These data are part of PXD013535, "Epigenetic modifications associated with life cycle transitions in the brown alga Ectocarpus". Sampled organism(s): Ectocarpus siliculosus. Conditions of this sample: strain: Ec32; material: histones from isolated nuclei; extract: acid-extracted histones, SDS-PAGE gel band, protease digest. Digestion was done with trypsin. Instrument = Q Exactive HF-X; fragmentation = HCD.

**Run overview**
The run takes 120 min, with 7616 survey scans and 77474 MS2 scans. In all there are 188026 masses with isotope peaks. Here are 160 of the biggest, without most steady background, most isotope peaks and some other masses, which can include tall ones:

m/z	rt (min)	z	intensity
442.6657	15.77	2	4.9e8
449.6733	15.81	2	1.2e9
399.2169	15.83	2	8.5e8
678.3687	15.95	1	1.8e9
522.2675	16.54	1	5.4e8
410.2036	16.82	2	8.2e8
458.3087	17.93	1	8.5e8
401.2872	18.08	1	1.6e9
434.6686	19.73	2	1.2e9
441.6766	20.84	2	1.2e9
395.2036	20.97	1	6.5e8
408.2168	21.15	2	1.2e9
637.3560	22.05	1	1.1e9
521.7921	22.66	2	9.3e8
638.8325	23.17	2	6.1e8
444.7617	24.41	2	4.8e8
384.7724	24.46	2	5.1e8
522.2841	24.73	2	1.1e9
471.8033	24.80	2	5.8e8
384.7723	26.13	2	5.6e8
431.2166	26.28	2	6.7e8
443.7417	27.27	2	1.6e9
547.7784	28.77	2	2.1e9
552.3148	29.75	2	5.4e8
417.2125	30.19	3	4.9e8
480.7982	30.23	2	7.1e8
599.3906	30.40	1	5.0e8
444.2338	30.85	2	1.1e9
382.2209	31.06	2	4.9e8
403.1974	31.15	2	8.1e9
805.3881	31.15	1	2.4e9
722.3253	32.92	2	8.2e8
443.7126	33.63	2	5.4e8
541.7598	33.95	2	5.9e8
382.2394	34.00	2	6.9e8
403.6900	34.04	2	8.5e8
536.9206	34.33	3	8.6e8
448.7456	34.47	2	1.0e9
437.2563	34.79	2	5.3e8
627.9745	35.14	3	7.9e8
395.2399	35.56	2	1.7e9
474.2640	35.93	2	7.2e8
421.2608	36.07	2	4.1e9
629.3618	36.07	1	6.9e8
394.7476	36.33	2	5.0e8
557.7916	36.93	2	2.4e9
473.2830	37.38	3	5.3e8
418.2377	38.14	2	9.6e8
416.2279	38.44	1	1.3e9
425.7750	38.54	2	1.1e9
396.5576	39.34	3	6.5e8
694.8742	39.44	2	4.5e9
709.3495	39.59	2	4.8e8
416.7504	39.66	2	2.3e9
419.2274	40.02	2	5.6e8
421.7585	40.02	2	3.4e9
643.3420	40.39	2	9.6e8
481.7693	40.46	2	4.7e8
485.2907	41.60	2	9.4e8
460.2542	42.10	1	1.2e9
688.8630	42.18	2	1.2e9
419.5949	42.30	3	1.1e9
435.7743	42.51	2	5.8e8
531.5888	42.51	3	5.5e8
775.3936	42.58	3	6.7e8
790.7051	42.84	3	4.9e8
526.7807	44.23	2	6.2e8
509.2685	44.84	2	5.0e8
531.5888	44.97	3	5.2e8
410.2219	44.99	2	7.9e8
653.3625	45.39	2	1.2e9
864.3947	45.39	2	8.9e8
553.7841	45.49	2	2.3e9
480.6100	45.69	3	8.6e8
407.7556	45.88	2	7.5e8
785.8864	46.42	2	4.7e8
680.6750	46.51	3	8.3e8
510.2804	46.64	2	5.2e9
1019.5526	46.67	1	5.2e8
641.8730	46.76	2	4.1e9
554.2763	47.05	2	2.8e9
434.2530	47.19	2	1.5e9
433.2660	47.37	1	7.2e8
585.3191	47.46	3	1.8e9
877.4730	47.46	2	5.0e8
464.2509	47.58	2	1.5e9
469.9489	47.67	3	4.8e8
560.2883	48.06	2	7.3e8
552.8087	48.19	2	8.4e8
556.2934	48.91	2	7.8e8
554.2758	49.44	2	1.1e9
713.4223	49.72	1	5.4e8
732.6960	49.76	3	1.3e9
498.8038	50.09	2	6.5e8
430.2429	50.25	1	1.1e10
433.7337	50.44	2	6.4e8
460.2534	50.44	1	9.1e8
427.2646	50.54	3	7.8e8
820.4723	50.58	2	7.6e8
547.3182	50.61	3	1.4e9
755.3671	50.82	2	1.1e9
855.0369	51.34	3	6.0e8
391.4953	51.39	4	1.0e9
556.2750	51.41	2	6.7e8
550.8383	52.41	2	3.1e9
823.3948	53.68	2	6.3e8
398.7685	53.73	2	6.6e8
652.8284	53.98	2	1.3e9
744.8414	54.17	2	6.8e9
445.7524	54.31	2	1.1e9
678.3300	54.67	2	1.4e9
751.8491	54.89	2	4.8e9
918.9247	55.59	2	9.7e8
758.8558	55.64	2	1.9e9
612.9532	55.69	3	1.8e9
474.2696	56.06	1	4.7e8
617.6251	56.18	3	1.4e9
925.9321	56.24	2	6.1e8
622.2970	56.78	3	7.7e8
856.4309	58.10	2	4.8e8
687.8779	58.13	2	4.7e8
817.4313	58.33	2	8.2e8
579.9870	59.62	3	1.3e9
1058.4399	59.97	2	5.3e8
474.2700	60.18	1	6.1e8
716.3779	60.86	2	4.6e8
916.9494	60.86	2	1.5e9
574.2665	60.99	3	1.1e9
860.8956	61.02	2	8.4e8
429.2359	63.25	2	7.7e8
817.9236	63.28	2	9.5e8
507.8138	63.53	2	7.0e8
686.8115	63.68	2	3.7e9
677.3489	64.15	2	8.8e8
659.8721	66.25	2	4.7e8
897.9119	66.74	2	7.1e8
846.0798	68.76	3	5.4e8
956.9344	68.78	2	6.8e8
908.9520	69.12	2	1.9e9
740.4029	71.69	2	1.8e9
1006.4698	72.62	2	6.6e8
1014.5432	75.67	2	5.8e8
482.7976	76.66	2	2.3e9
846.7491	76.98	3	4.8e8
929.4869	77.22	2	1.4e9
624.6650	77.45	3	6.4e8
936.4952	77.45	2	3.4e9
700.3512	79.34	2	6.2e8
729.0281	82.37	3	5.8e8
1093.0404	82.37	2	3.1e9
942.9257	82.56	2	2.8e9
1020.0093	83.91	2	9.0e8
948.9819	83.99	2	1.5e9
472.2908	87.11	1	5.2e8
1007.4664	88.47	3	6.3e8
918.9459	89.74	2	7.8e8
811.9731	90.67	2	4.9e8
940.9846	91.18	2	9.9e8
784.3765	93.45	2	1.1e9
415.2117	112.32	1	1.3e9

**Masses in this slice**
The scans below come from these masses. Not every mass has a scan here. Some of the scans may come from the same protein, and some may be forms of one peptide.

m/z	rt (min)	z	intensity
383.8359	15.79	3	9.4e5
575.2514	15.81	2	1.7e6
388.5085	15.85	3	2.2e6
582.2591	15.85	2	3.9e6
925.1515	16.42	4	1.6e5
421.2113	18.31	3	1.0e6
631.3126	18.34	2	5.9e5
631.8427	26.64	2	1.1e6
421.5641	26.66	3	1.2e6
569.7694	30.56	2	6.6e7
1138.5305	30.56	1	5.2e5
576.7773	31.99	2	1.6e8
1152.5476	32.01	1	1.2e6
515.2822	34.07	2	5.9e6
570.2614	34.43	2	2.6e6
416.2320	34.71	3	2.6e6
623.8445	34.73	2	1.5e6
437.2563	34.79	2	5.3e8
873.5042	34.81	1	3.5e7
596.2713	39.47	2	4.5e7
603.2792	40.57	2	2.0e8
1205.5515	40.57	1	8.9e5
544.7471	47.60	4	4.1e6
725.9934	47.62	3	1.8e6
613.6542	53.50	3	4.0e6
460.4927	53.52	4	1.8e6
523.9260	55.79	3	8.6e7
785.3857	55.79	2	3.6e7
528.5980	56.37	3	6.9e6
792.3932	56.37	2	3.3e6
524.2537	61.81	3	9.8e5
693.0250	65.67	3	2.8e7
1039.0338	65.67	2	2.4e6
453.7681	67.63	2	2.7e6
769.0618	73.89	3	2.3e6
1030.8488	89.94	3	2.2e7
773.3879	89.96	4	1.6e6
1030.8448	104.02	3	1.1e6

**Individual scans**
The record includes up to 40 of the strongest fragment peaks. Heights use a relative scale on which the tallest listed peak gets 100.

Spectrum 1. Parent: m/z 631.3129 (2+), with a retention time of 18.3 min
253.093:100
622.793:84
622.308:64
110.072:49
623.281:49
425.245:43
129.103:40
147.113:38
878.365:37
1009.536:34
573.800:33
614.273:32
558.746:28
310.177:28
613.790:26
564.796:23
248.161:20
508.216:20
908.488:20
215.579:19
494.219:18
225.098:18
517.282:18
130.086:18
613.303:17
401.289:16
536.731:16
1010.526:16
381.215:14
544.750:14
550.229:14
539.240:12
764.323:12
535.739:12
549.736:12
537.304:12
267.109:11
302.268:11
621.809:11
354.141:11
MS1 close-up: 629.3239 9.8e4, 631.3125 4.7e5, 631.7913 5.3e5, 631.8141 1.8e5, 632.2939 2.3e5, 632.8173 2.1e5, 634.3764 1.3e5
Shortlist: {"DHTNEKGVAYK": "99%"}
Ions assigned:
147.11 → y(1)
310.18 → y(2)
381.22 → y(3)
537.30 → y(5)
908.49 → y(8)
1009.54 → y(9)
573.80 → y(10)(2+)
253.09 → b(2)
354.14 → b(3)
129.10 → y(1)-18
130.09 → y(1)-17
564.80 → y(10)-18(2+)
225.10 → a(2)
622.31 → precursor-18(2+)
110.07 → H immonium

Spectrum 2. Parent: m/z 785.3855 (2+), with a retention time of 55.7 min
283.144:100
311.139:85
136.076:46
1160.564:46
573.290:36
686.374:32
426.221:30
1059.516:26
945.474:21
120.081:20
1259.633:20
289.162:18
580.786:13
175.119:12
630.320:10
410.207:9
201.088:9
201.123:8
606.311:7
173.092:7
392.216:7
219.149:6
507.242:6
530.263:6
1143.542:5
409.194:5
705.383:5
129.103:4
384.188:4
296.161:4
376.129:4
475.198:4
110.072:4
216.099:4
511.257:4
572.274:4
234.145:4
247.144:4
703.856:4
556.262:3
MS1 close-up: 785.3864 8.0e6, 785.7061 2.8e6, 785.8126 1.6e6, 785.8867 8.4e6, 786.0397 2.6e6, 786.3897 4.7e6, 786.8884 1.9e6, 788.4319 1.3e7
Shortlist: {"YFVTNC(cam)VLFHNR": "99%"}
Ions assigned:
175.12 → y(1)
289.16 → y(2)
426.22 → y(3)
573.29 → y(4)
686.37 → y(5)
945.47 → y(7)
1059.52 → y(8)
530.26 → y(8)(2+)
1160.56 → y(9)
580.79 → y(9)(2+)
1259.63 → y(10)
630.32 → y(10)(2+)
703.86 → y(11)(2+)
311.14 → b(2)
410.21 → b(3)
511.26 → b(4)
409.19 → y(3)-17
556.26 → y(4)-17
1143.54 → y(9)-17
572.27 → y(9)-17(2+)
283.14 → a(2)
201.12 → internal VT
216.10 → internal TN
219.15 → internal FV-28
247.14 → internal FV
376.13 → internal TNC(cam)
475.20 → internal VTNC(cam)
110.07 → H immonium
120.08 → F immonium
136.08 → Y immonium
Looks chimeric with: EALM(ox)TTVHAMTATQM(ox)VVDGTSK (3+, m/z 785.37): b(2) 201.09, y(2) 234.15, y(4) 392.22, y(5) 507.24, y(6) 606.31, y(7) 705.38

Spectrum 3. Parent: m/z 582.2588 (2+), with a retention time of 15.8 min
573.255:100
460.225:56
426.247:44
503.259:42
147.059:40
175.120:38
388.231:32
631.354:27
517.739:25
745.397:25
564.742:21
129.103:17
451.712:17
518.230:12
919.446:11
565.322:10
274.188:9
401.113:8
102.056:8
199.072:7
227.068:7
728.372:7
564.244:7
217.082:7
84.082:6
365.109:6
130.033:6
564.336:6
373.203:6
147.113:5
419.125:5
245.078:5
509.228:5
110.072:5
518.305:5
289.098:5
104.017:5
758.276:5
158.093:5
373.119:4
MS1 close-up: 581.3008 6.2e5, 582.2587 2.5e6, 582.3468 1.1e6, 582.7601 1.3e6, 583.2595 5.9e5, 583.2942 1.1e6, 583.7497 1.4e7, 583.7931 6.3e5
Shortlist: {"EDC(pam)NKDNVR": "90%"}
Ions assigned:
175.12 → y(1)
274.19 → y(2)
388.23 → y(3)
503.26 → y(4)
631.35 → y(5)
745.40 → y(6)
373.20 → y(6)(2+)
919.45 → y(7)
460.23 → y(7)(2+)
517.74 → y(8)(2+)
245.08 → b(2)
419.13 → b(3)
158.09 → y(1)-17
728.37 → y(6)-17
451.71 → y(7)-17(2+)
509.23 → y(8)-17(2+)
227.07 → b(2)-18
401.11 → b(3)-18
758.28 → b(6)-18
102.06 → a(1)
217.08 → a(2)
573.26 → precursor-18(2+)
289.10 → internal C(pam)N
84.08 → K-17 immonium

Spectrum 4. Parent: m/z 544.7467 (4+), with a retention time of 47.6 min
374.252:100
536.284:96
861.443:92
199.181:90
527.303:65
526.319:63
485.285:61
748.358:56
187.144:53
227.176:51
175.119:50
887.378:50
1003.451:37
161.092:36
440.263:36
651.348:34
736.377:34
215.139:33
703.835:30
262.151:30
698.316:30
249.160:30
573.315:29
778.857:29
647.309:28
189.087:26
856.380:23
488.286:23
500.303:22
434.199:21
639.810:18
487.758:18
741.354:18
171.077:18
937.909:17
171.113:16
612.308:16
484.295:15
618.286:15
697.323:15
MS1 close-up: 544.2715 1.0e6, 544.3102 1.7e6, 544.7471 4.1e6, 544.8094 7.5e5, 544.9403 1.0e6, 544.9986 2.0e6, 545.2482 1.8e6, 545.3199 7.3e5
Shortlist: {"ITSTGC(cam)YDFKFDEGDHGVK": "99%"}
Ions assigned:
440.26 → y(4)
612.31 → y(6)
741.35 → y(7)
856.38 → y(8)
1003.45 → y(9)
639.81 → y(11)(2+)
697.32 → y(12)(2+)
778.86 → y(13)(2+)
887.38 → y(15)(2+)
937.91 → y(16)(2+)
215.14 → b(2)
187.14 → a(2)
Looks chimeric with: LILTNVGDSR (2+, m/z 544.31): y(1) 175.12, b(2) 227.18, y(2) 262.15, y(4) 434.20, y(6) 647.31, y(7) 748.36, y(8) 861.44

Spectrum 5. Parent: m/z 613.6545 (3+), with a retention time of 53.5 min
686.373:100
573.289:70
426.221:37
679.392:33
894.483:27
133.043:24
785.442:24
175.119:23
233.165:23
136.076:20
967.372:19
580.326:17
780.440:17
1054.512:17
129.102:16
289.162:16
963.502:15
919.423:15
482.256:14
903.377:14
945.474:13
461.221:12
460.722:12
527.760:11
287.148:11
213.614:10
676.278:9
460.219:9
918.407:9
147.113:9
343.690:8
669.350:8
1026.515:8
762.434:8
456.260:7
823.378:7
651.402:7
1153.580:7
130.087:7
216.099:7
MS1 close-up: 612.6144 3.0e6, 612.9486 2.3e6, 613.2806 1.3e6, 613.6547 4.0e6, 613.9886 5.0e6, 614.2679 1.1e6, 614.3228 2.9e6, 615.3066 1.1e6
Against scan 2, this peptide measures about 269.19 Da heavier. The peaks in common include scan 2's y(1), y(2), y(3), y(4), y(5) and y(7). Shifted by that mass: scan 2's b(2) to 580.33 (b(4) here), b(3) to 679.39 (b(5) here), b(4) to 780.44 (b(6) here).
Shortlist: {"IRYFVTNC(cam)VLFHNR": "99%"}
Ions assigned:
175.12 → y(1)
289.16 → y(2)
426.22 → y(3)
213.61 → y(3)(2+)
573.29 → y(4)
287.15 → y(4)(2+)
686.37 → y(5)
343.69 → y(5)(2+)
785.44 → y(6)
945.47 → y(7)
580.33 → b(4)
679.39 → b(5)
780.44 → b(6)
894.48 → b(7)
1054.51 → b(8)
527.76 → b(8)(2+)
1153.58 → b(9)
669.35 → y(5)-17
762.43 → b(6)-18
651.40 → a(5)
1026.52 → a(8)
216.10 → internal TN
133.04 → C(cam) immonium
136.08 → Y immonium

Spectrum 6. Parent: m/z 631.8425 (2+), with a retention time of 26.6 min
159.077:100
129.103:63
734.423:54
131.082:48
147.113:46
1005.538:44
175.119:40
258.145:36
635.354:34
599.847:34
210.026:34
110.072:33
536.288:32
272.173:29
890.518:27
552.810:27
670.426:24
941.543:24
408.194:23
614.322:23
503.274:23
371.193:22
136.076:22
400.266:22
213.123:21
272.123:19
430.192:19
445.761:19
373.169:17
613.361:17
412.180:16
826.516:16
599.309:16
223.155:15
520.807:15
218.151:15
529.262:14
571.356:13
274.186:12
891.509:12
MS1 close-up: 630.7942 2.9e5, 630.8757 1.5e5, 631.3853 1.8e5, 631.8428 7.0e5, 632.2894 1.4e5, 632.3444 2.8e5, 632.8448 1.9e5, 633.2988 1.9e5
Shortlist: {"SAVDGVVVKNM(ox)K": "99%"}
Ions assigned:
147.11 → y(1)
408.19 → y(3)
536.29 → y(4)
635.35 → y(5)
734.42 → y(6)
890.52 → y(8)
445.76 → y(8)(2+)
1005.54 → y(9)
503.27 → y(9)(2+)
552.81 → y(10)(2+)
159.08 → b(2)
258.15 → b(3)
373.17 → b(4)
430.19 → b(5)
529.26 → b(6)
129.10 → y(1)-18
571.36 → y(5)-64
670.43 → y(6)-64
826.52 → y(8)-64
941.54 → y(9)-64
520.81 → y(10)-64(2+)
412.18 → b(5)-18
131.08 → a(2)
599.85 → precursor-64(2+)
272.12 → internal VDG
371.19 → internal VDGV

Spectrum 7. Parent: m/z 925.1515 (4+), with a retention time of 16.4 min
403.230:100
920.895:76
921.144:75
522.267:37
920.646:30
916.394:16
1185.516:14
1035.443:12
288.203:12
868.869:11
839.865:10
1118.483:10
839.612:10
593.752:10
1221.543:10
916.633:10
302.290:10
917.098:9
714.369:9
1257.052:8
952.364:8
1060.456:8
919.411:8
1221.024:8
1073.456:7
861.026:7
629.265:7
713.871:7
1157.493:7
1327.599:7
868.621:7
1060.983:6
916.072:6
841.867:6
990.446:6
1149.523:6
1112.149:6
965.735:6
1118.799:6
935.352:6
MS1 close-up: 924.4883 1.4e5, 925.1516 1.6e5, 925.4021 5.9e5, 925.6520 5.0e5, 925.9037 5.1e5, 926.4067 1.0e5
Shortlist: {"EVDHNNENPHAAGGHGGQGHGGQGHQQADQNSEQAK": "60%"}
Ions assigned:
919.41 → y(8)
990.45 → y(9)
841.87 → y(16)(2+)
1185.52 → y(24)(2+)
1221.02 → y(25)(2+)
916.07 → y(28)(3+)
1118.80 → y(33)(3+)
952.36 → b(8)
593.75 → b(10)(2+)
629.27 → b(11)(2+)
935.35 → b(8)-17
920.65 → precursor-18(4+)
920.90 → precursor-17(4+)
921.14 → precursor-17(4+) isotope

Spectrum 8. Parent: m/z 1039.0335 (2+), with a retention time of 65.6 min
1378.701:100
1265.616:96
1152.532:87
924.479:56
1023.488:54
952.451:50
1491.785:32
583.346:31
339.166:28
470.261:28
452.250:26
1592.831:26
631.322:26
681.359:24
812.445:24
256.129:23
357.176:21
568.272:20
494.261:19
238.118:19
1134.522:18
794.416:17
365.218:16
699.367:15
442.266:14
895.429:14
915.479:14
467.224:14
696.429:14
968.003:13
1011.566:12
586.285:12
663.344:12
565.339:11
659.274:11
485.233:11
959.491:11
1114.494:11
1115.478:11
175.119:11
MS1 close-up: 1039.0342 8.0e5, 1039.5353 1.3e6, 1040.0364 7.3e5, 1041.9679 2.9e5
Shortlist: {"AASPGTTILIEAGTYHEAFK": "99%"}
Ions assigned:
365.22 → y(3)
494.26 → y(4)
631.32 → y(5)
895.43 → y(7)
952.45 → y(8)
1023.49 → y(9)
1152.53 → y(10)
1265.62 → y(11)
1378.70 → y(12)
1491.79 → y(13)
1592.83 → y(14)
924.48 → y(17)(2+)
968.00 → y(18)(2+)
485.23 → b(6)
586.29 → b(7)
699.37 → b(8)
812.45 → b(9)
1134.52 → y(10)-18
915.48 → y(17)-18(2+)
959.49 → y(18)-17(2+)
467.22 → b(6)-18
568.27 → b(7)-18
681.36 → b(8)-18
238.12 → internal ASP-18
256.13 → internal ASP
357.18 → internal PGTT
470.26 → internal PGTTI
583.35 → internal PGTTIL

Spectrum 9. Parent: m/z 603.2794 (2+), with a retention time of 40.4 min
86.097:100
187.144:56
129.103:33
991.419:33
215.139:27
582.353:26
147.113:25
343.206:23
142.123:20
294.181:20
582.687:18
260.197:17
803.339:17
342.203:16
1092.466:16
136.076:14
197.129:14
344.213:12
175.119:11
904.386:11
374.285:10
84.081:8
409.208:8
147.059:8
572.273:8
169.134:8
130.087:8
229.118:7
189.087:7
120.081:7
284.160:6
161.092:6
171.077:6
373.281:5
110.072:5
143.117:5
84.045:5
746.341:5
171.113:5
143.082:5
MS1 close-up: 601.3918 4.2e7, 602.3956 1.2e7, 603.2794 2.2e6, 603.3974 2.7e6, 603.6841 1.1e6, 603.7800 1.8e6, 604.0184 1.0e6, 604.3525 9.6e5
Shortlist: {"ITSTGC(pam)YDFK": "75%"}
Ions assigned:
147.11 → y(1)
294.18 → y(2)
409.21 → y(3)
572.27 → y(4)
803.34 → y(6)
904.39 → y(7)
991.42 → y(8)
1092.47 → y(9)
215.14 → b(2)
129.10 → y(1)-18
130.09 → y(1)-17
197.13 → b(2)-18
284.16 → b(3)-18
187.14 → a(2)
161.09 → internal TS-28
171.08 → internal TS-18
189.09 → internal TS
84.08 → K-17 immonium
86.10 → L/I immonium
120.08 → F immonium
136.08 → Y immonium

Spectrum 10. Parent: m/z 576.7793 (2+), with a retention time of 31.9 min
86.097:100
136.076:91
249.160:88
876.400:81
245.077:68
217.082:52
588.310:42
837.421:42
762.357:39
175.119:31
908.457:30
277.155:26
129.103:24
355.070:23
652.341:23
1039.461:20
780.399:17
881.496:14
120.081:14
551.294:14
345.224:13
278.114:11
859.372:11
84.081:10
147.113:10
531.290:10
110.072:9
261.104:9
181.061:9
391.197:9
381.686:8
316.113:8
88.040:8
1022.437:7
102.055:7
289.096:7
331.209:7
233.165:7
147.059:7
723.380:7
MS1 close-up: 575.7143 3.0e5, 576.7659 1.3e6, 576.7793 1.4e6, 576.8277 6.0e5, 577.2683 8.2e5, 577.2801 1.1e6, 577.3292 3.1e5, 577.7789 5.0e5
Shortlist: {"IYNC(pam)GGEGIR": "90%"}
Ions assigned:
175.12 → y(1)
345.22 → y(3)
531.29 → y(5)
588.31 → y(6)
762.36 → y(7)
381.69 → y(7)(2+)
876.40 → y(8)
1039.46 → y(9)
277.16 → b(2)
391.20 → b(3)
859.37 → y(8)-17
1022.44 → y(9)-17
249.16 → a(2)
278.11 → internal YN
289.10 → internal NC(pam)
86.10 → L/I immonium
102.06 → E immonium
136.08 → Y immonium

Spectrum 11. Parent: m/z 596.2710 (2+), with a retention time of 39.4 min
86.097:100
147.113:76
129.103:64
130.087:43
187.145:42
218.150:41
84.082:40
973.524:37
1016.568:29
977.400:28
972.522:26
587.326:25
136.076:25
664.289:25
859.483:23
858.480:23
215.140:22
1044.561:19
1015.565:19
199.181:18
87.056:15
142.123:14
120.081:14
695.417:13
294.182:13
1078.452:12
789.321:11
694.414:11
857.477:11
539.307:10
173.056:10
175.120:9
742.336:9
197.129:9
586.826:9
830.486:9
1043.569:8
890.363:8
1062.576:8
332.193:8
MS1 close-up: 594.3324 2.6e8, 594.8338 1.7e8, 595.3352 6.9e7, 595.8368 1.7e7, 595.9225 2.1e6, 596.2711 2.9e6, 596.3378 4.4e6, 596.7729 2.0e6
Shortlist: {"ITSTGC(cam)YDFK": "99%"}
Ions assigned:
147.11 → y(1)
294.18 → y(2)
789.32 → y(6)
890.36 → y(7)
977.40 → y(8)
1078.45 → y(9)
215.14 → b(2)
129.10 → y(1)-18
130.09 → y(1)-17
197.13 → b(2)-18
187.15 → a(2)
84.08 → K-17 immonium
86.10 → L/I immonium
120.08 → F immonium
136.08 → Y immonium

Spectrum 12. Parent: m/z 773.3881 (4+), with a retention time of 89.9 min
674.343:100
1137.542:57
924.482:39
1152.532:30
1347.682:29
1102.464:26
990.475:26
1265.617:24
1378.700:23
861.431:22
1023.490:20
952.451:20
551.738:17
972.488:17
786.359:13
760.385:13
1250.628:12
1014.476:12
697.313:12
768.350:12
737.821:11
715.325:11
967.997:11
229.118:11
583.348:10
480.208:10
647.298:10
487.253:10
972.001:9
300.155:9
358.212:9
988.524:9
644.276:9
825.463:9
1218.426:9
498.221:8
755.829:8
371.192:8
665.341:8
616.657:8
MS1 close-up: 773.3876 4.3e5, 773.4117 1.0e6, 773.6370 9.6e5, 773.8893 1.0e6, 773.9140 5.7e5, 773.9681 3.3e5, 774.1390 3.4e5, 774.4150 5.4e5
Relative to scan 8, the neutral mass is about 1013.47 Da heavier. The peaks in common include that scan's y(8), y(9), y(10), y(11), y(12), y(17)(2+) and y(18)(2+).
Shortlist: {"EGESIQAALDAASPGTTILIEAGTYHEAFK": "90%"}
Ions assigned:
952.45 → y(8)
1023.49 → y(9)
1152.53 → y(10)
1265.62 → y(11)
1378.70 → y(12)
924.48 → y(17)(2+)
616.66 → y(17)(3+)
968.00 → y(18)(2+)
715.33 → b(7)
786.36 → b(8)
1014.48 → b(10)
498.22 → b(5)-18
697.31 → b(7)-18
768.35 → b(8)-18
300.16 → internal ALD
371.19 → internal AALD
583.35 → internal PGTTIL
Looks chimeric with: VVPLFETLDDLER (2+, m/z 773.41): y(5) 647.30, y(6) 760.39, y(7) 861.43, y(8) 990.48, y(9) 1137.54, y(10) 1250.63, y(11) 1347.68

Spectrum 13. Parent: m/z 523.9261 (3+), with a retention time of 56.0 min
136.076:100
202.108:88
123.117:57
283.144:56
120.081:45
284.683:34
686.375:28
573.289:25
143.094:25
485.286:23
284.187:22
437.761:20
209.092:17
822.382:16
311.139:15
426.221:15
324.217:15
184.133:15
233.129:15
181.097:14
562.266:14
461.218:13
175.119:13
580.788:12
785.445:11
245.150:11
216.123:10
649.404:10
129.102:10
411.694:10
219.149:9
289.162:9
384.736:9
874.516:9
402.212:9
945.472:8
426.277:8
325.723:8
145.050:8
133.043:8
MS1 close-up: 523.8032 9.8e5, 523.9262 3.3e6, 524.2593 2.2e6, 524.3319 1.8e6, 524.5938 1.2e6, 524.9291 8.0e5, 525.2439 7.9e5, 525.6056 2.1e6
The same neutral mass as scan 2, at another charge and at about the same time. Shared peaks include scan 2's b(2), y(1), y(2), y(3), y(4), y(5), y(7) and y(9)(2+).
Shortlist: {"YFVTNC(cam)VLFHNR": "99%"}
Ions assigned:
175.12 → y(1)
289.16 → y(2)
426.22 → y(3)
573.29 → y(4)
686.38 → y(5)
785.45 → y(6)
945.47 → y(7)
580.79 → y(9)(2+)
311.14 → b(2)
283.14 → a(2)
120.08 → F immonium
133.04 → C(cam) immonium
136.08 → Y immonium

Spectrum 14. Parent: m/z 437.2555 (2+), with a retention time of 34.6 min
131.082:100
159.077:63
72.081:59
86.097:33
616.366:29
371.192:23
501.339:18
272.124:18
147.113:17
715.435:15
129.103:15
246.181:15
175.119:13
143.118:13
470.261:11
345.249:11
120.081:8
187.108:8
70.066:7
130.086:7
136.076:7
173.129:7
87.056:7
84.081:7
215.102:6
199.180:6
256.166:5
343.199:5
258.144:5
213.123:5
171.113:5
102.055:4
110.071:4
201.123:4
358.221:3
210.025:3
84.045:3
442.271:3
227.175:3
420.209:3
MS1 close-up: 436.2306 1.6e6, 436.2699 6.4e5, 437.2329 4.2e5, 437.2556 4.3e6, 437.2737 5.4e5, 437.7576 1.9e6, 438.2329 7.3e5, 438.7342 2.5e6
Relative to scan 6, this peptide measures about 389.17 Da lighter. The peaks in common include that scan's b(2), b(3) and y(1). Shifted by that mass, divided by the ion's charge: that scan's y(5) to 246.18 (y(2) here), y(6) to 345.25 (y(3) here), y(8) to 501.34 (y(5) here), y(9) to 616.37 (y(6) here), y(10)(2+) to 358.22 (y(7)(2+) here).
Shortlist: {"SAVDGVVVK": "99%"}
Ions assigned:
147.11 → y(1)
246.18 → y(2)
345.25 → y(3)
501.34 → y(5)
616.37 → y(6)
715.44 → y(7)
358.22 → y(7)(2+)
159.08 → b(2)
258.14 → b(3)
129.10 → y(1)-18
130.09 → y(1)-17
131.08 → a(2)
143.12 → internal AV-28
171.11 → internal AV
187.11 → internal VD-28
215.10 → internal VD
256.17 → internal GVV
272.12 → internal VDG
371.19 → internal VDGV
72.08 → V immonium
84.08 → K-17 immonium

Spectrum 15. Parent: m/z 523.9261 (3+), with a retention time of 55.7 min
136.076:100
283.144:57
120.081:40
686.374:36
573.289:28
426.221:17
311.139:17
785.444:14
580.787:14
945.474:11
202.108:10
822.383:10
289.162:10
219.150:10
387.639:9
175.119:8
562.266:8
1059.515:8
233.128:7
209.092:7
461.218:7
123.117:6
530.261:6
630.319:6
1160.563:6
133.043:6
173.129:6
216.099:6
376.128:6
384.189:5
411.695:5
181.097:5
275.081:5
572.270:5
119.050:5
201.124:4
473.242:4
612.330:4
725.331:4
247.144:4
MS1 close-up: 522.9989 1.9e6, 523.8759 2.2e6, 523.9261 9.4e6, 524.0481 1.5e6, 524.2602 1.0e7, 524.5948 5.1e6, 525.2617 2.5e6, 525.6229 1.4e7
Same precursor as scan 13 and at about the same time. Recurring here: that scan's y(1), y(2), y(3), y(4), y(5), y(6), y(7) and y(9)(2+).
Shortlist: {"YFVTNC(cam)VLFHNR": "99%"}
Ions assigned:
175.12 → y(1)
289.16 → y(2)
426.22 → y(3)
573.29 → y(4)
686.37 → y(5)
785.44 → y(6)
945.47 → y(7)
473.24 → y(7)(2+)
1059.52 → y(8)
530.26 → y(8)(2+)
1160.56 → y(9)
580.79 → y(9)(2+)
630.32 → y(10)(2+)
311.14 → b(2)
572.27 → y(9)-17(2+)
283.14 → a(2)
173.13 → internal VT-28
201.12 → internal VT
216.10 → internal TN
219.15 → internal FV-28
247.14 → internal FV
275.08 → internal NC(cam)
376.13 → internal TNC(cam)
120.08 → F immonium
133.04 → C(cam) immonium
136.08 → Y immonium

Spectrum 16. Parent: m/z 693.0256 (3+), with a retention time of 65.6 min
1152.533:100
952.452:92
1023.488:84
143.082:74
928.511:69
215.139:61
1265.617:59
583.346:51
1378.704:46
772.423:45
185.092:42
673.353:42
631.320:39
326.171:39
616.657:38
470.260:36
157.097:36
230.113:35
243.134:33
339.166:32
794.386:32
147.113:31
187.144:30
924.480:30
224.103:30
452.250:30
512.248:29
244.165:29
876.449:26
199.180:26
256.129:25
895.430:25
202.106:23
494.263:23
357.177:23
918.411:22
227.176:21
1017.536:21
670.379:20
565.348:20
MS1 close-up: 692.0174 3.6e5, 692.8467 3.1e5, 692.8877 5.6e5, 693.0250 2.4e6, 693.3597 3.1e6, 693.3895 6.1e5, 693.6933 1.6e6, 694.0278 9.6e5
The same neutral mass as scan 8, in a different charge state and at about the same time. Recurring here: that scan's y(5), y(7), y(8), y(9), y(10), y(11), y(12) and y(17)(2+).
Shortlist: {"AASPGTTILIEAGTYHEAFK": "99%"}
Ions assigned:
147.11 → y(1)
494.26 → y(4)
631.32 → y(5)
794.39 → y(6)
895.43 → y(7)
952.45 → y(8)
1023.49 → y(9)
512.25 → y(9)(2+)
1152.53 → y(10)
1265.62 → y(11)
1378.70 → y(12)
924.48 → y(17)(2+)
616.66 → y(17)(3+)
143.08 → b(2)
230.11 → b(3)
157.10 → internal SP-28
185.09 → internal SP
187.14 → internal TI-28
199.18 → internal IL-28
215.14 → internal TI
227.18 → internal IL
243.13 → internal IE
256.13 → internal ASP
357.18 → internal PGTT
470.26 → internal PGTTI
583.35 → internal PGTTIL

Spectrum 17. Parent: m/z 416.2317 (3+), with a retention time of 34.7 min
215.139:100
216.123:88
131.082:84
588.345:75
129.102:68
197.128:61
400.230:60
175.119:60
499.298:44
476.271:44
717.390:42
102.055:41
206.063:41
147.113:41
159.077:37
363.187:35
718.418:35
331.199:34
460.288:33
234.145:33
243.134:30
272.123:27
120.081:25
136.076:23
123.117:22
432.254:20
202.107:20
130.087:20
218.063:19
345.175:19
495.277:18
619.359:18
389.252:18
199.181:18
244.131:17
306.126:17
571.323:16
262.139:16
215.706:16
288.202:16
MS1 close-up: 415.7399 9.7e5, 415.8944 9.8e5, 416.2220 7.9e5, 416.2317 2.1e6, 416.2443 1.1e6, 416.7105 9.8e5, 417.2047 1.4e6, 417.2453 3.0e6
Relative to scan 6, this peptide measures about 16.00 Da lighter. Shared peaks include that scan's b(2) and y(1). Moved by the same mass, divided by the ion's charge: that scan's y(5) to 619.36, y(9)(2+) to 495.28.
Shortlist: {"SAVDGVVVKNMK": "90%"}
Ions assigned:
147.11 → y(1)
619.36 → y(5)
495.28 → y(9)(2+)
159.08 → b(2)
129.10 → y(1)-18
130.09 → y(1)-17
571.32 → y(11)-18(2+)
476.27 → b(10)-18(2+)
131.08 → a(2)
272.12 → internal VDG

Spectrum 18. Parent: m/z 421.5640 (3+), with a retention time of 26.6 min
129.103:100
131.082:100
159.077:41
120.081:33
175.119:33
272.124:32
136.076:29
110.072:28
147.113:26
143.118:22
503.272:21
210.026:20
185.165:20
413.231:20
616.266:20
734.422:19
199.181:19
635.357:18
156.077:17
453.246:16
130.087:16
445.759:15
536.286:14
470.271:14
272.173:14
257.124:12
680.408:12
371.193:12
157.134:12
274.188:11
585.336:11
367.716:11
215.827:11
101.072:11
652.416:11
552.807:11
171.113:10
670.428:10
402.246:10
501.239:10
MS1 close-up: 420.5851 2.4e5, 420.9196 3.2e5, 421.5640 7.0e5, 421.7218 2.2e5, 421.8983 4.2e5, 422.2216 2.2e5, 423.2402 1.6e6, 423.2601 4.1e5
Same neutral mass as scan 6, at another charge and at about the same time. Shared peaks include that scan's b(2), y(1), y(4), y(5), y(6), y(8)(2+), y(9)(2+) and y(10)(2+).
Shortlist: {"SAVDGVVVKNM(ox)K": "99%"}
Ions assigned:
147.11 → y(1)
536.29 → y(4)
635.36 → y(5)
734.42 → y(6)
367.72 → y(6)(2+)
445.76 → y(8)(2+)
503.27 → y(9)(2+)
552.81 → y(10)(2+)
159.08 → b(2)
129.10 → y(1)-18
130.09 → y(1)-17
670.43 → y(6)-64
131.08 → a(2)
272.12 → internal VDG
371.19 → internal VDGV

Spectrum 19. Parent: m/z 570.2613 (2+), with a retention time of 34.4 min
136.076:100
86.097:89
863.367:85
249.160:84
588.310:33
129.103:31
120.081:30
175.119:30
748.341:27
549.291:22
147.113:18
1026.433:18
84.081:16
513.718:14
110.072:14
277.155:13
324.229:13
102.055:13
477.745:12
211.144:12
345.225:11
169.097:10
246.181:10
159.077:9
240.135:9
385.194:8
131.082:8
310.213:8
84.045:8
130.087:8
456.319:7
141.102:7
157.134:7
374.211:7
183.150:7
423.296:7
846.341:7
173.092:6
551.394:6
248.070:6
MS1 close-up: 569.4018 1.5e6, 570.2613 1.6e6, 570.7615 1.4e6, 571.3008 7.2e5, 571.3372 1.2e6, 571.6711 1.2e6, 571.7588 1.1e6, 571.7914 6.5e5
Relative to scan 10, the neutral mass is about 13.04 Da lighter. The peaks in common include that scan's b(2), y(1), y(3) and y(6). Moved by the same mass: that scan's y(8) to 863.37, y(9) to 1026.43.
Shortlist: {"IYN(deam)C(cam)GGEGIR": "99%"}
Ions assigned:
175.12 → y(1)
345.23 → y(3)
588.31 → y(6)
748.34 → y(7)
863.37 → y(8)
1026.43 → y(9)
513.72 → y(9)(2+)
277.16 → b(2)
846.34 → y(8)-17
249.16 → a(2)
84.05 → E-18 immonium
86.10 → L/I immonium
102.06 → E immonium
136.08 → Y immonium

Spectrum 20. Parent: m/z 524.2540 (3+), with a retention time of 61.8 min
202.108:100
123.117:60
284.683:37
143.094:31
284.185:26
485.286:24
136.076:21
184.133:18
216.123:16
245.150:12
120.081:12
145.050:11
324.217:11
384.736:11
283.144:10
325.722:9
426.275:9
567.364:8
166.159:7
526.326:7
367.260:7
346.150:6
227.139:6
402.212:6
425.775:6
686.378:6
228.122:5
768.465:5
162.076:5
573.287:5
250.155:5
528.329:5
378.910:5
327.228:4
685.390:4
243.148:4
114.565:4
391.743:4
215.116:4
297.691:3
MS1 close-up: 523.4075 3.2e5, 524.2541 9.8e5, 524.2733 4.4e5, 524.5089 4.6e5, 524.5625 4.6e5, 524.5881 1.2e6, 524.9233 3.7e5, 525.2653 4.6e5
Shortlist: {"YFVTN(deam)C(cam)VLFHNR": "45%"}
Ions assigned:
573.29 → y(4)
686.38 → y(5)
283.14 → a(2)
120.08 → F immonium
136.08 → Y immonium

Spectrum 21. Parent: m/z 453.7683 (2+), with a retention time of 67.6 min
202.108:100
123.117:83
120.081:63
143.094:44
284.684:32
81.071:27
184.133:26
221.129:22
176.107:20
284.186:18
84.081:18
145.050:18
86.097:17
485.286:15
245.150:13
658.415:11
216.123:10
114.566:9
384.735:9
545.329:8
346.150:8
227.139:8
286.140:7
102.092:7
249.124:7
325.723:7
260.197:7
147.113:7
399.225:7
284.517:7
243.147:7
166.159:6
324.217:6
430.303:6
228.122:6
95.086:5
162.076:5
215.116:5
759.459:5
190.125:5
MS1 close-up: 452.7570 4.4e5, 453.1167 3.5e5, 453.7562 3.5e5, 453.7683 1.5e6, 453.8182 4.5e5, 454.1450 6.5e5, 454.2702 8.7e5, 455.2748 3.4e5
Shortlist: {"FTIDGLIK": "90%"}
Ions assigned:
147.11 → y(1)
260.20 → y(2)
430.30 → y(4)
545.33 → y(5)
658.42 → y(6)
759.46 → y(7)
249.12 → b(2)
221.13 → a(2)
286.14 → internal IDG
399.23 → internal IDGL
84.08 → K-17 immonium
86.10 → L/I immonium
120.08 → F immonium

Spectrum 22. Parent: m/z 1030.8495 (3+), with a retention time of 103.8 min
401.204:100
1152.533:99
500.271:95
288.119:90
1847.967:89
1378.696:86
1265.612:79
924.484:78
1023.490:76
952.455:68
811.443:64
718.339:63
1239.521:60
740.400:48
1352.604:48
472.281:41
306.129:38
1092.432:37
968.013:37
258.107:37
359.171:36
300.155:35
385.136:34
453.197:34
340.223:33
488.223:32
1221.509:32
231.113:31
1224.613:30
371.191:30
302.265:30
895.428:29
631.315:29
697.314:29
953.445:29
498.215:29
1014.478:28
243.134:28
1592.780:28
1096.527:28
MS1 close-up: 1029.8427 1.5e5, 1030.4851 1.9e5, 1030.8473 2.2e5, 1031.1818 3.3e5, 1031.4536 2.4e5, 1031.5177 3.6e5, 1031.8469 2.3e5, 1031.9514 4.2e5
Same neutral mass as scan 12, at another charge, but 14 min later. Shared peaks include that scan's b(10), y(8), y(9), y(10), y(11), y(12), y(17)(2+) and y(18)(2+).
Shortlist: {"EGESIQAALDAASPGTTILIEAGTYHEAFK": "90%"}
Ions assigned:
631.32 → y(5)
895.43 → y(7)
952.46 → y(8)
1023.49 → y(9)
1152.53 → y(10)
1265.61 → y(11)
1378.70 → y(12)
1847.97 → y(17)
924.48 → y(17)(2+)
968.01 → y(18)(2+)
1096.53 → y(21)(2+)
1014.48 → b(10)
385.14 → b(4)-18
498.22 → b(5)-18
697.31 → b(7)-18
288.12 → a(3)
243.13 → internal IE
258.11 → internal DAA
300.16 → internal ALD
371.19 → internal AALD

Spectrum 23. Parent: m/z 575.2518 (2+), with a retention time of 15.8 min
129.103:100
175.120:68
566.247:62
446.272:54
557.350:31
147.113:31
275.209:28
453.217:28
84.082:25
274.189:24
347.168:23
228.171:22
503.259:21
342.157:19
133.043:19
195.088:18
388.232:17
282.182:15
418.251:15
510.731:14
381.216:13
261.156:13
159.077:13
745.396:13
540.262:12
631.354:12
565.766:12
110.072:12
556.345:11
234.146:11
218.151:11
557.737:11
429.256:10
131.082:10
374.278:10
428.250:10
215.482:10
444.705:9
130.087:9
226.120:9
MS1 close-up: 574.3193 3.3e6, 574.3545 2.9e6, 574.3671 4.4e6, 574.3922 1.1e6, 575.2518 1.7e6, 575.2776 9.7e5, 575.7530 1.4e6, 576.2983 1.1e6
Relative to scan 3, this peptide measures about 14.01 Da lighter. Recurring here: scan 3's y(1), y(2), y(3), y(4), y(5) and y(6). Shifted by that mass, divided by the ion's charge: scan 3's y(7)(2+) to 453.22, y(8)(2+) to 510.73.
Shortlist: {"EDC(cam)NKDNVR": "99%"}
Ions assigned:
175.12 → y(1)
274.19 → y(2)
388.23 → y(3)
503.26 → y(4)
631.35 → y(5)
745.40 → y(6)
453.22 → y(7)(2+)
510.73 → y(8)(2+)
444.71 → y(7)-17(2+)
566.25 → precursor-18(2+)
84.08 → K-17 immonium
133.04 → C(cam) immonium

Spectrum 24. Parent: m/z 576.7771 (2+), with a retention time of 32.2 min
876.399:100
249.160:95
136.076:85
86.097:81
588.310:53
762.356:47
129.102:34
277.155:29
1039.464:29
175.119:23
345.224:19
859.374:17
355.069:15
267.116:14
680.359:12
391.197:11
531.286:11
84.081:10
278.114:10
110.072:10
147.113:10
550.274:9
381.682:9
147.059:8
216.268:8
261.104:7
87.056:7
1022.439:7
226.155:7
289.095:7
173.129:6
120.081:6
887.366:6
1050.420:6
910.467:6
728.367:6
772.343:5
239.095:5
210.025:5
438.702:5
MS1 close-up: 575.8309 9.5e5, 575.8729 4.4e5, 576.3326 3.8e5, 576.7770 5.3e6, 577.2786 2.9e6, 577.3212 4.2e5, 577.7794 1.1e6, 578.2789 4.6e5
Same precursor as scan 10 and at about the same time. Recurring here: that scan's y(1), y(3), y(5), y(6), y(7), y(7)(2+), y(8) and y(9).
Shortlist: {"IYNC(pam)GGEGIR": "90%"}
Ions assigned:
175.12 → y(1)
345.22 → y(3)
531.29 → y(5)
588.31 → y(6)
762.36 → y(7)
381.68 → y(7)(2+)
876.40 → y(8)
438.70 → y(8)(2+)
1039.46 → y(9)
277.16 → b(2)
391.20 → b(3)
859.37 → y(8)-17
1022.44 → y(9)-17
249.16 → a(2)
261.10 → internal NC(pam)-28
278.11 → internal YN
289.10 → internal NC(pam)
86.10 → L/I immonium
87.06 → N immonium
136.08 → Y immonium

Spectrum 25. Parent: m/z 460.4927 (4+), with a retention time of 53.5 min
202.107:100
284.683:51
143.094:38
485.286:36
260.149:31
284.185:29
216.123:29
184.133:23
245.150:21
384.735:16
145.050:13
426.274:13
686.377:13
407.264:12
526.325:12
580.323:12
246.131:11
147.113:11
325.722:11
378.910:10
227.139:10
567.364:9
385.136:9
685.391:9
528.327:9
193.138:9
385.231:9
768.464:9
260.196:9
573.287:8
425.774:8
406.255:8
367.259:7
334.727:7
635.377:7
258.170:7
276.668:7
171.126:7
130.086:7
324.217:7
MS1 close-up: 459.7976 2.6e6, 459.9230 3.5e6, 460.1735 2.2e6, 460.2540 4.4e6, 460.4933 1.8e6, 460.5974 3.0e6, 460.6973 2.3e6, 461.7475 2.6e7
The same neutral mass as scan 5, at another charge and at about the same time. Shared peaks include scan 5's b(4), y(4) and y(5).
Shortlist: {"IRYFVTNC(cam)VLFHNR": "60%"}
Ions assigned:
573.29 → y(4)
686.38 → y(5)
580.32 → b(4)

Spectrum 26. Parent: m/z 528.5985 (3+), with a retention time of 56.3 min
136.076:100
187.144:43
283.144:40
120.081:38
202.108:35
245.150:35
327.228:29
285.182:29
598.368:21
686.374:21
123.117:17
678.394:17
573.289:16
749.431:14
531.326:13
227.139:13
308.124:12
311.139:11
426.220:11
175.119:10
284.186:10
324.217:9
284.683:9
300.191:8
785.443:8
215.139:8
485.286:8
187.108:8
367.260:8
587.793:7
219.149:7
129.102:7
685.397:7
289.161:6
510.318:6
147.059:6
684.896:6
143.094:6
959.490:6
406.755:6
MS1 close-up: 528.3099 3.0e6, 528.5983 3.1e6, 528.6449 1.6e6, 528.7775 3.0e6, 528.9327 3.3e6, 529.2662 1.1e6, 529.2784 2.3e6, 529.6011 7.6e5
Compared with scan 13, the neutral mass is about 14.02 Da heavier. The peaks in common include that scan's b(2), y(1), y(2), y(3), y(4), y(5) and y(6). Moved by the same mass, divided by the ion's charge: scan 13's y(7) to 959.49, y(9)(2+) to 587.79.
Shortlist: {"YFVTNC(pam)VLFHNR": "90%"}
Ions assigned:
175.12 → y(1)
289.16 → y(2)
426.22 → y(3)
573.29 → y(4)
686.37 → y(5)
785.44 → y(6)
959.49 → y(7)
587.79 → y(9)(2+)
311.14 → b(2)
283.14 → a(2)
120.08 → F immonium
136.08 → Y immonium

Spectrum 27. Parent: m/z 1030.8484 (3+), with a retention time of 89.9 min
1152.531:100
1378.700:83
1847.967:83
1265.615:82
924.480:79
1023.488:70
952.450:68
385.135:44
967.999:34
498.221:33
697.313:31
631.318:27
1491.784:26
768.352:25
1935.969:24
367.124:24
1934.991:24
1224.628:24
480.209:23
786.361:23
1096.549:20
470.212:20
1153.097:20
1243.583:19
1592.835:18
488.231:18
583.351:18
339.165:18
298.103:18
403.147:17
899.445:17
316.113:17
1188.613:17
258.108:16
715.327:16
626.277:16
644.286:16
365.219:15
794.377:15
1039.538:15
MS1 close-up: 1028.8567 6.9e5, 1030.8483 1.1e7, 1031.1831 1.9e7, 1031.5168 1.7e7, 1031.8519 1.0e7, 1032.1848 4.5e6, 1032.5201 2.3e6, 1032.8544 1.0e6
The same neutral mass as scan 12, at another charge and at about the same time. Shared peaks include scan 12's b(8), y(8), y(9), y(10), y(11), y(12), y(17)(2+) and y(18)(2+).
Shortlist: {"EGESIQAALDAASPGTTILIEAGTYHEAFK": "99%"}
Ions assigned:
365.22 → y(3)
631.32 → y(5)
794.38 → y(6)
952.45 → y(8)
1023.49 → y(9)
1152.53 → y(10)
1265.62 → y(11)
1378.70 → y(12)
1491.78 → y(13)
1592.84 → y(14)
1847.97 → y(17)
924.48 → y(17)(2+)
1934.99 → y(18)
968.00 → y(18)(2+)
1096.55 → y(21)(2+)
1153.10 → y(22)(2+)
1188.61 → y(23)(2+)
316.11 → b(3)
403.15 → b(4)
644.29 → b(6)
715.33 → b(7)
786.36 → b(8)
899.45 → b(9)
1243.58 → b(13)
298.10 → b(3)-18
385.14 → b(4)-18
498.22 → b(5)-18
626.28 → b(6)-18
697.31 → b(7)-18
768.35 → b(8)-18
258.11 → internal DAA

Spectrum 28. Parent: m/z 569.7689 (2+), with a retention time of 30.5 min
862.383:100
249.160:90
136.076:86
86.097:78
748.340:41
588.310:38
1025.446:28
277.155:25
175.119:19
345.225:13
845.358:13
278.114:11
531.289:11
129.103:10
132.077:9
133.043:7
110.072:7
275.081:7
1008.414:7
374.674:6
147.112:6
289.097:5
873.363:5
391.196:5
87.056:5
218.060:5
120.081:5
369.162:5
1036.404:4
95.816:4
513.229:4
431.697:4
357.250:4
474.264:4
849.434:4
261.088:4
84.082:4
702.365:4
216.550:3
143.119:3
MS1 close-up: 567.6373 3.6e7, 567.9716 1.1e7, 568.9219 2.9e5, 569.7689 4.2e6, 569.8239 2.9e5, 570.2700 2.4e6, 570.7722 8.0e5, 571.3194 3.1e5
Compared with scan 19, the neutral mass is about 0.98 Da lighter. Recurring here: scan 19's b(2), y(1), y(3), y(6) and y(7). Moved by the same mass, divided by the ion's charge: scan 19's y(8) to 862.38, y(9) to 1025.45, y(9)(2+) to 513.23.
Shortlist: {"IYNC(cam)GGEGIR": "99%"}
Ions assigned:
175.12 → y(1)
345.23 → y(3)
474.26 → y(4)
531.29 → y(5)
588.31 → y(6)
748.34 → y(7)
374.67 → y(7)(2+)
862.38 → y(8)
431.70 → y(8)(2+)
1025.45 → y(9)
513.23 → y(9)(2+)
277.16 → b(2)
391.20 → b(3)
845.36 → y(8)-17
1008.41 → y(9)-17
249.16 → a(2)
218.06 → internal C(cam)G
275.08 → internal NC(cam)
278.11 → internal YN
86.10 → L/I immonium
87.06 → N immonium
133.04 → C(cam) immonium
136.08 → Y immonium

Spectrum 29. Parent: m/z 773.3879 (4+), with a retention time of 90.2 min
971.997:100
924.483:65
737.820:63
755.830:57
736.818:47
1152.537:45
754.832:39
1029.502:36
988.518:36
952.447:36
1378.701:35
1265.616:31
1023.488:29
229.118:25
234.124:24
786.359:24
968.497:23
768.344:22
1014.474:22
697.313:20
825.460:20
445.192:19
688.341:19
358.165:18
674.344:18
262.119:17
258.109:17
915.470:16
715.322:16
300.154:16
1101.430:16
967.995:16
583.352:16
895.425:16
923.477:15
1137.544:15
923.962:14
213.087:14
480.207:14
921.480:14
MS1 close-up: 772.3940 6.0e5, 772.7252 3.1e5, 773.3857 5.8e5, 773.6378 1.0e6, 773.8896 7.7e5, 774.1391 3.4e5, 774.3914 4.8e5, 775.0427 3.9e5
The same precursor as scan 12 and at about the same time. The peaks in common include that scan's b(10), y(8), y(9), y(10), y(11), y(12), y(17)(2+) and y(18)(2+).
Shortlist: {"EGESIQAALDAASPGTTILIEAGTYHEAFK": "90%"}
Ions assigned:
895.43 → y(7)
952.45 → y(8)
1023.49 → y(9)
1152.54 → y(10)
1265.62 → y(11)
1378.70 → y(12)
924.48 → y(17)(2+)
968.00 → y(18)(2+)
715.32 → b(7)
786.36 → b(8)
1014.47 → b(10)
915.47 → y(17)-18(2+)
697.31 → b(7)-18
768.34 → b(8)-18
258.11 → internal DAA
300.15 → internal ALD
968.50 → y(18)(2+) isotope

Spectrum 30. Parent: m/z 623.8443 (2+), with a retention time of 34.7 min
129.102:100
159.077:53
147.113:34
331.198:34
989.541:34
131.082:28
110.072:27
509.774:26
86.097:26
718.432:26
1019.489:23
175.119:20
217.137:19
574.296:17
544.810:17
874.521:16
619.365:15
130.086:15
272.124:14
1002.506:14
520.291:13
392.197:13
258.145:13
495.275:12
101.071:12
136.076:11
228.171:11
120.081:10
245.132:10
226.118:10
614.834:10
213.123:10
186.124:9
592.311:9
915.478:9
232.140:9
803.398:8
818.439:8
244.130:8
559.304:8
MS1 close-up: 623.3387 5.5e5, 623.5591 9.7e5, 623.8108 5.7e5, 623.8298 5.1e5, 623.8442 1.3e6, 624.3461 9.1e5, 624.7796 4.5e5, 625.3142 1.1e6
The same neutral mass as scan 17, at another charge and at about the same time. Shared peaks include that scan's b(2), y(1), y(5) and y(9)(2+).
Shortlist: {"SAVDGVVVKNMK": "99%"}
Ions assigned:
147.11 → y(1)
392.20 → y(3)
520.29 → y(4)
619.37 → y(5)
718.43 → y(6)
874.52 → y(8)
989.54 → y(9)
495.28 → y(9)(2+)
544.81 → y(10)(2+)
159.08 → b(2)
258.15 → b(3)
129.10 → y(1)-18
130.09 → y(1)-17
131.08 → a(2)
614.83 → precursor-18(2+)
272.12 → internal VDG

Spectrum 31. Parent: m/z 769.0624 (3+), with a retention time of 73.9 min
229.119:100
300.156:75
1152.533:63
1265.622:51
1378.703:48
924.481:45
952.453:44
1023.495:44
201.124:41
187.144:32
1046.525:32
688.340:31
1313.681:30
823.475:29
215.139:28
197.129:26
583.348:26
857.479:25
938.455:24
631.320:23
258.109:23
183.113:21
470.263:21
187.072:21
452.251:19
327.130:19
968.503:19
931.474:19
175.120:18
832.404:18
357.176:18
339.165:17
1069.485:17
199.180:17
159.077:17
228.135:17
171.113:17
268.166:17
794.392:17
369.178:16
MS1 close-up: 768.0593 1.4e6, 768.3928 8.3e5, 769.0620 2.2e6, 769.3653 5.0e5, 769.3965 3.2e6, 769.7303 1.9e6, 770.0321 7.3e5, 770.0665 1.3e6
Compared with scan 16, this peptide measures about 228.11 Da heavier. The peaks in common include scan 16's y(5), y(6), y(8), y(9), y(10), y(11), y(12) and y(17)(2+).
Shortlist: {"LDAASPGTTILIEAGTYHEAFK": "99%"}
Ions assigned:
183.11 → y(3)(2+)
631.32 → y(5)
794.39 → y(6)
952.45 → y(8)
1023.50 → y(9)
1152.53 → y(10)
1265.62 → y(11)
1378.70 → y(12)
924.48 → y(17)(2+)
229.12 → b(2)
300.16 → b(3)
201.12 → a(2)
159.08 → internal AS
187.07 → internal DA
187.14 → internal TI-28
197.13 → internal TI-18
215.14 → internal TI
258.11 → internal DAA
357.18 → internal PGTT
470.26 → internal PGTTI
583.35 → internal PGTTIL

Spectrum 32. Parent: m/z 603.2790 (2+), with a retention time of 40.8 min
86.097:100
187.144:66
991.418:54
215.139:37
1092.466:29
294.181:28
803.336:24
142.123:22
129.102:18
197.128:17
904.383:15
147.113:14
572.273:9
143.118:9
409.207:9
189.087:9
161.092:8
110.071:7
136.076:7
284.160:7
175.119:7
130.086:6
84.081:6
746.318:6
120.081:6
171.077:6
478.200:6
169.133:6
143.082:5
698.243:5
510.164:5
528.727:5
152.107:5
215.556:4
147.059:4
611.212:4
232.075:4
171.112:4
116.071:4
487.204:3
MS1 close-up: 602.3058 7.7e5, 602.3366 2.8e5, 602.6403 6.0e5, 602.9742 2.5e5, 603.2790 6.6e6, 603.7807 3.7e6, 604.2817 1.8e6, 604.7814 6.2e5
Relative to scan 11, the neutral mass is about 14.02 Da heavier. Recurring here: scan 11's b(2), y(1) and y(2). Shifted by that mass: that scan's y(6) to 803.34, y(7) to 904.38, y(8) to 991.42, y(9) to 1092.47.
Shortlist: {"ITSTGC(pam)YDFK": "90%"}
Ions assigned:
147.11 → y(1)
294.18 → y(2)
409.21 → y(3)
572.27 → y(4)
746.32 → y(5)
803.34 → y(6)
904.38 → y(7)
991.42 → y(8)
1092.47 → y(9)
215.14 → b(2)
129.10 → y(1)-18
130.09 → y(1)-17
487.20 → y(8)-18(2+)
197.13 → b(2)-18
284.16 → b(3)-18
187.14 → a(2)
161.09 → internal TS-28
171.08 → internal TS-18
189.09 → internal TS
232.08 → internal GC(pam)
510.16 → internal GC(pam)YD
84.08 → K-17 immonium
86.10 → L/I immonium
120.08 → F immonium
136.08 → Y immonium

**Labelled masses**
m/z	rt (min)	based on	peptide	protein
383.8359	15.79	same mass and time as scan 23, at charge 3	EDC(cam)NKDNVR	NosD copper-binding protein (D7G073)
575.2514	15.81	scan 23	EDC(cam)NKDNVR	NosD copper-binding protein (D7G073)
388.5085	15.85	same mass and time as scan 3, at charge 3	EDC(pam)NKDNVR	NosD copper-binding protein (D7G073)
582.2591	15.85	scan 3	EDC(pam)NKDNVR	NosD copper-binding protein (D7G073)
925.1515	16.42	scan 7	EVDHNNENPHAAGGHGGQGHGGQGHQQADQNSEQAK (uncertain)	NosD copper-binding protein (D7G073), if the peptide is right
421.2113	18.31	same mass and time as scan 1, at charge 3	DHTNEKGVAYK	NosD copper-binding protein (D7G073)
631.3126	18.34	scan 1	DHTNEKGVAYK	NosD copper-binding protein (D7G073)
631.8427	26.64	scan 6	SAVDGVVVKNM(ox)K	NosD copper-binding protein (D7G073)
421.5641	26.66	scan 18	SAVDGVVVKNM(ox)K	NosD copper-binding protein (D7G073)
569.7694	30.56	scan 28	IYNC(cam)GGEGIR	NosD copper-binding protein (D7G073)
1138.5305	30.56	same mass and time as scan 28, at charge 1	IYNC(cam)GGEGIR	NosD copper-binding protein (D7G073)
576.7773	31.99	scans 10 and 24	IYNC(pam)GGEGIR	NosD copper-binding protein (D7G073)
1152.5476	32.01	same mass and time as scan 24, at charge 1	IYNC(pam)GGEGIR	NosD copper-binding protein (D7G073)
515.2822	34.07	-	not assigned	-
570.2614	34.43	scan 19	IYN(deam)C(cam)GGEGIR	NosD copper-binding protein (D7G073)
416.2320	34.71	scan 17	SAVDGVVVKNMK	NosD copper-binding protein (D7G073)
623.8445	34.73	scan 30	SAVDGVVVKNMK	NosD copper-binding protein (D7G073)
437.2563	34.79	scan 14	SAVDGVVVK	NosD copper-binding protein (D7G073)
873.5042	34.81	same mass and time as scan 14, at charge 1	SAVDGVVVK	NosD copper-binding protein (D7G073)
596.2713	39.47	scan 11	ITSTGC(cam)YDFK	NosD copper-binding protein (D7G073)
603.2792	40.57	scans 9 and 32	ITSTGC(pam)YDFK	NosD copper-binding protein (D7G073)
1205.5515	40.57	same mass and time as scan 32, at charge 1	ITSTGC(pam)YDFK	NosD copper-binding protein (D7G073)
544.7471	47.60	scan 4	ITSTGC(cam)YDFKFDEGDHGVK	NosD copper-binding protein (D7G073)
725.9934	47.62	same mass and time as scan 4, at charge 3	ITSTGC(cam)YDFKFDEGDHGVK	NosD copper-binding protein (D7G073)
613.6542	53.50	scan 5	IRYFVTNC(cam)VLFHNR	NosD copper-binding protein (D7G073)
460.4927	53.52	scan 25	IRYFVTNC(cam)VLFHNR (uncertain)	NosD copper-binding protein (D7G073), if the peptide is right
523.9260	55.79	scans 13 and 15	YFVTNC(cam)VLFHNR	NosD copper-binding protein (D7G073)
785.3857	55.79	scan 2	YFVTNC(cam)VLFHNR	NosD copper-binding protein (D7G073)
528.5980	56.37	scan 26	YFVTNC(pam)VLFHNR	NosD copper-binding protein (D7G073)
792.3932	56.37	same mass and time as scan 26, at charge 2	YFVTNC(pam)VLFHNR	NosD copper-binding protein (D7G073)
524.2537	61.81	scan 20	YFVTN(deam)C(cam)VLFHNR (only a guess)	NosD copper-binding protein (D7G073), if the peptide is right
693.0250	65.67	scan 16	AASPGTTILIEAGTYHEAFK	NosD copper-binding protein (D7G073)
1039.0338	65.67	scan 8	AASPGTTILIEAGTYHEAFK	NosD copper-binding protein (D7G073)
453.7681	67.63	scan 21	FTIDGLIK	NosD copper-binding protein (D7G073)
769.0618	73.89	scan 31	LDAASPGTTILIEAGTYHEAFK	NosD copper-binding protein (D7G073)
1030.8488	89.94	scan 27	EGESIQAALDAASPGTTILIEAGTYHEAFK	NosD copper-binding protein (D7G073)
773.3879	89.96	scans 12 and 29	EGESIQAALDAASPGTTILIEAGTYHEAFK	NosD copper-binding protein (D7G073)
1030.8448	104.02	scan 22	EGESIQAALDAASPGTTILIEAGTYHEAFK	NosD copper-binding protein (D7G073)

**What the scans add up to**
- Scans 1, 2, 3, 4, 5, 6, 8, 10, 11, 12, 13, 14, 15, 16, 17, 18, 19, 21, 22, 23, 24, 26, 27, 28, 29, 30, 31 and 32: 13 peptides of NosD copper-binding protein (Esi_0395_0016, D7G073). These scans cover residues 96-125, 129-145 and 163-228 of its 460 residues. Scans 7, 9, 20 and 25 may belong here too.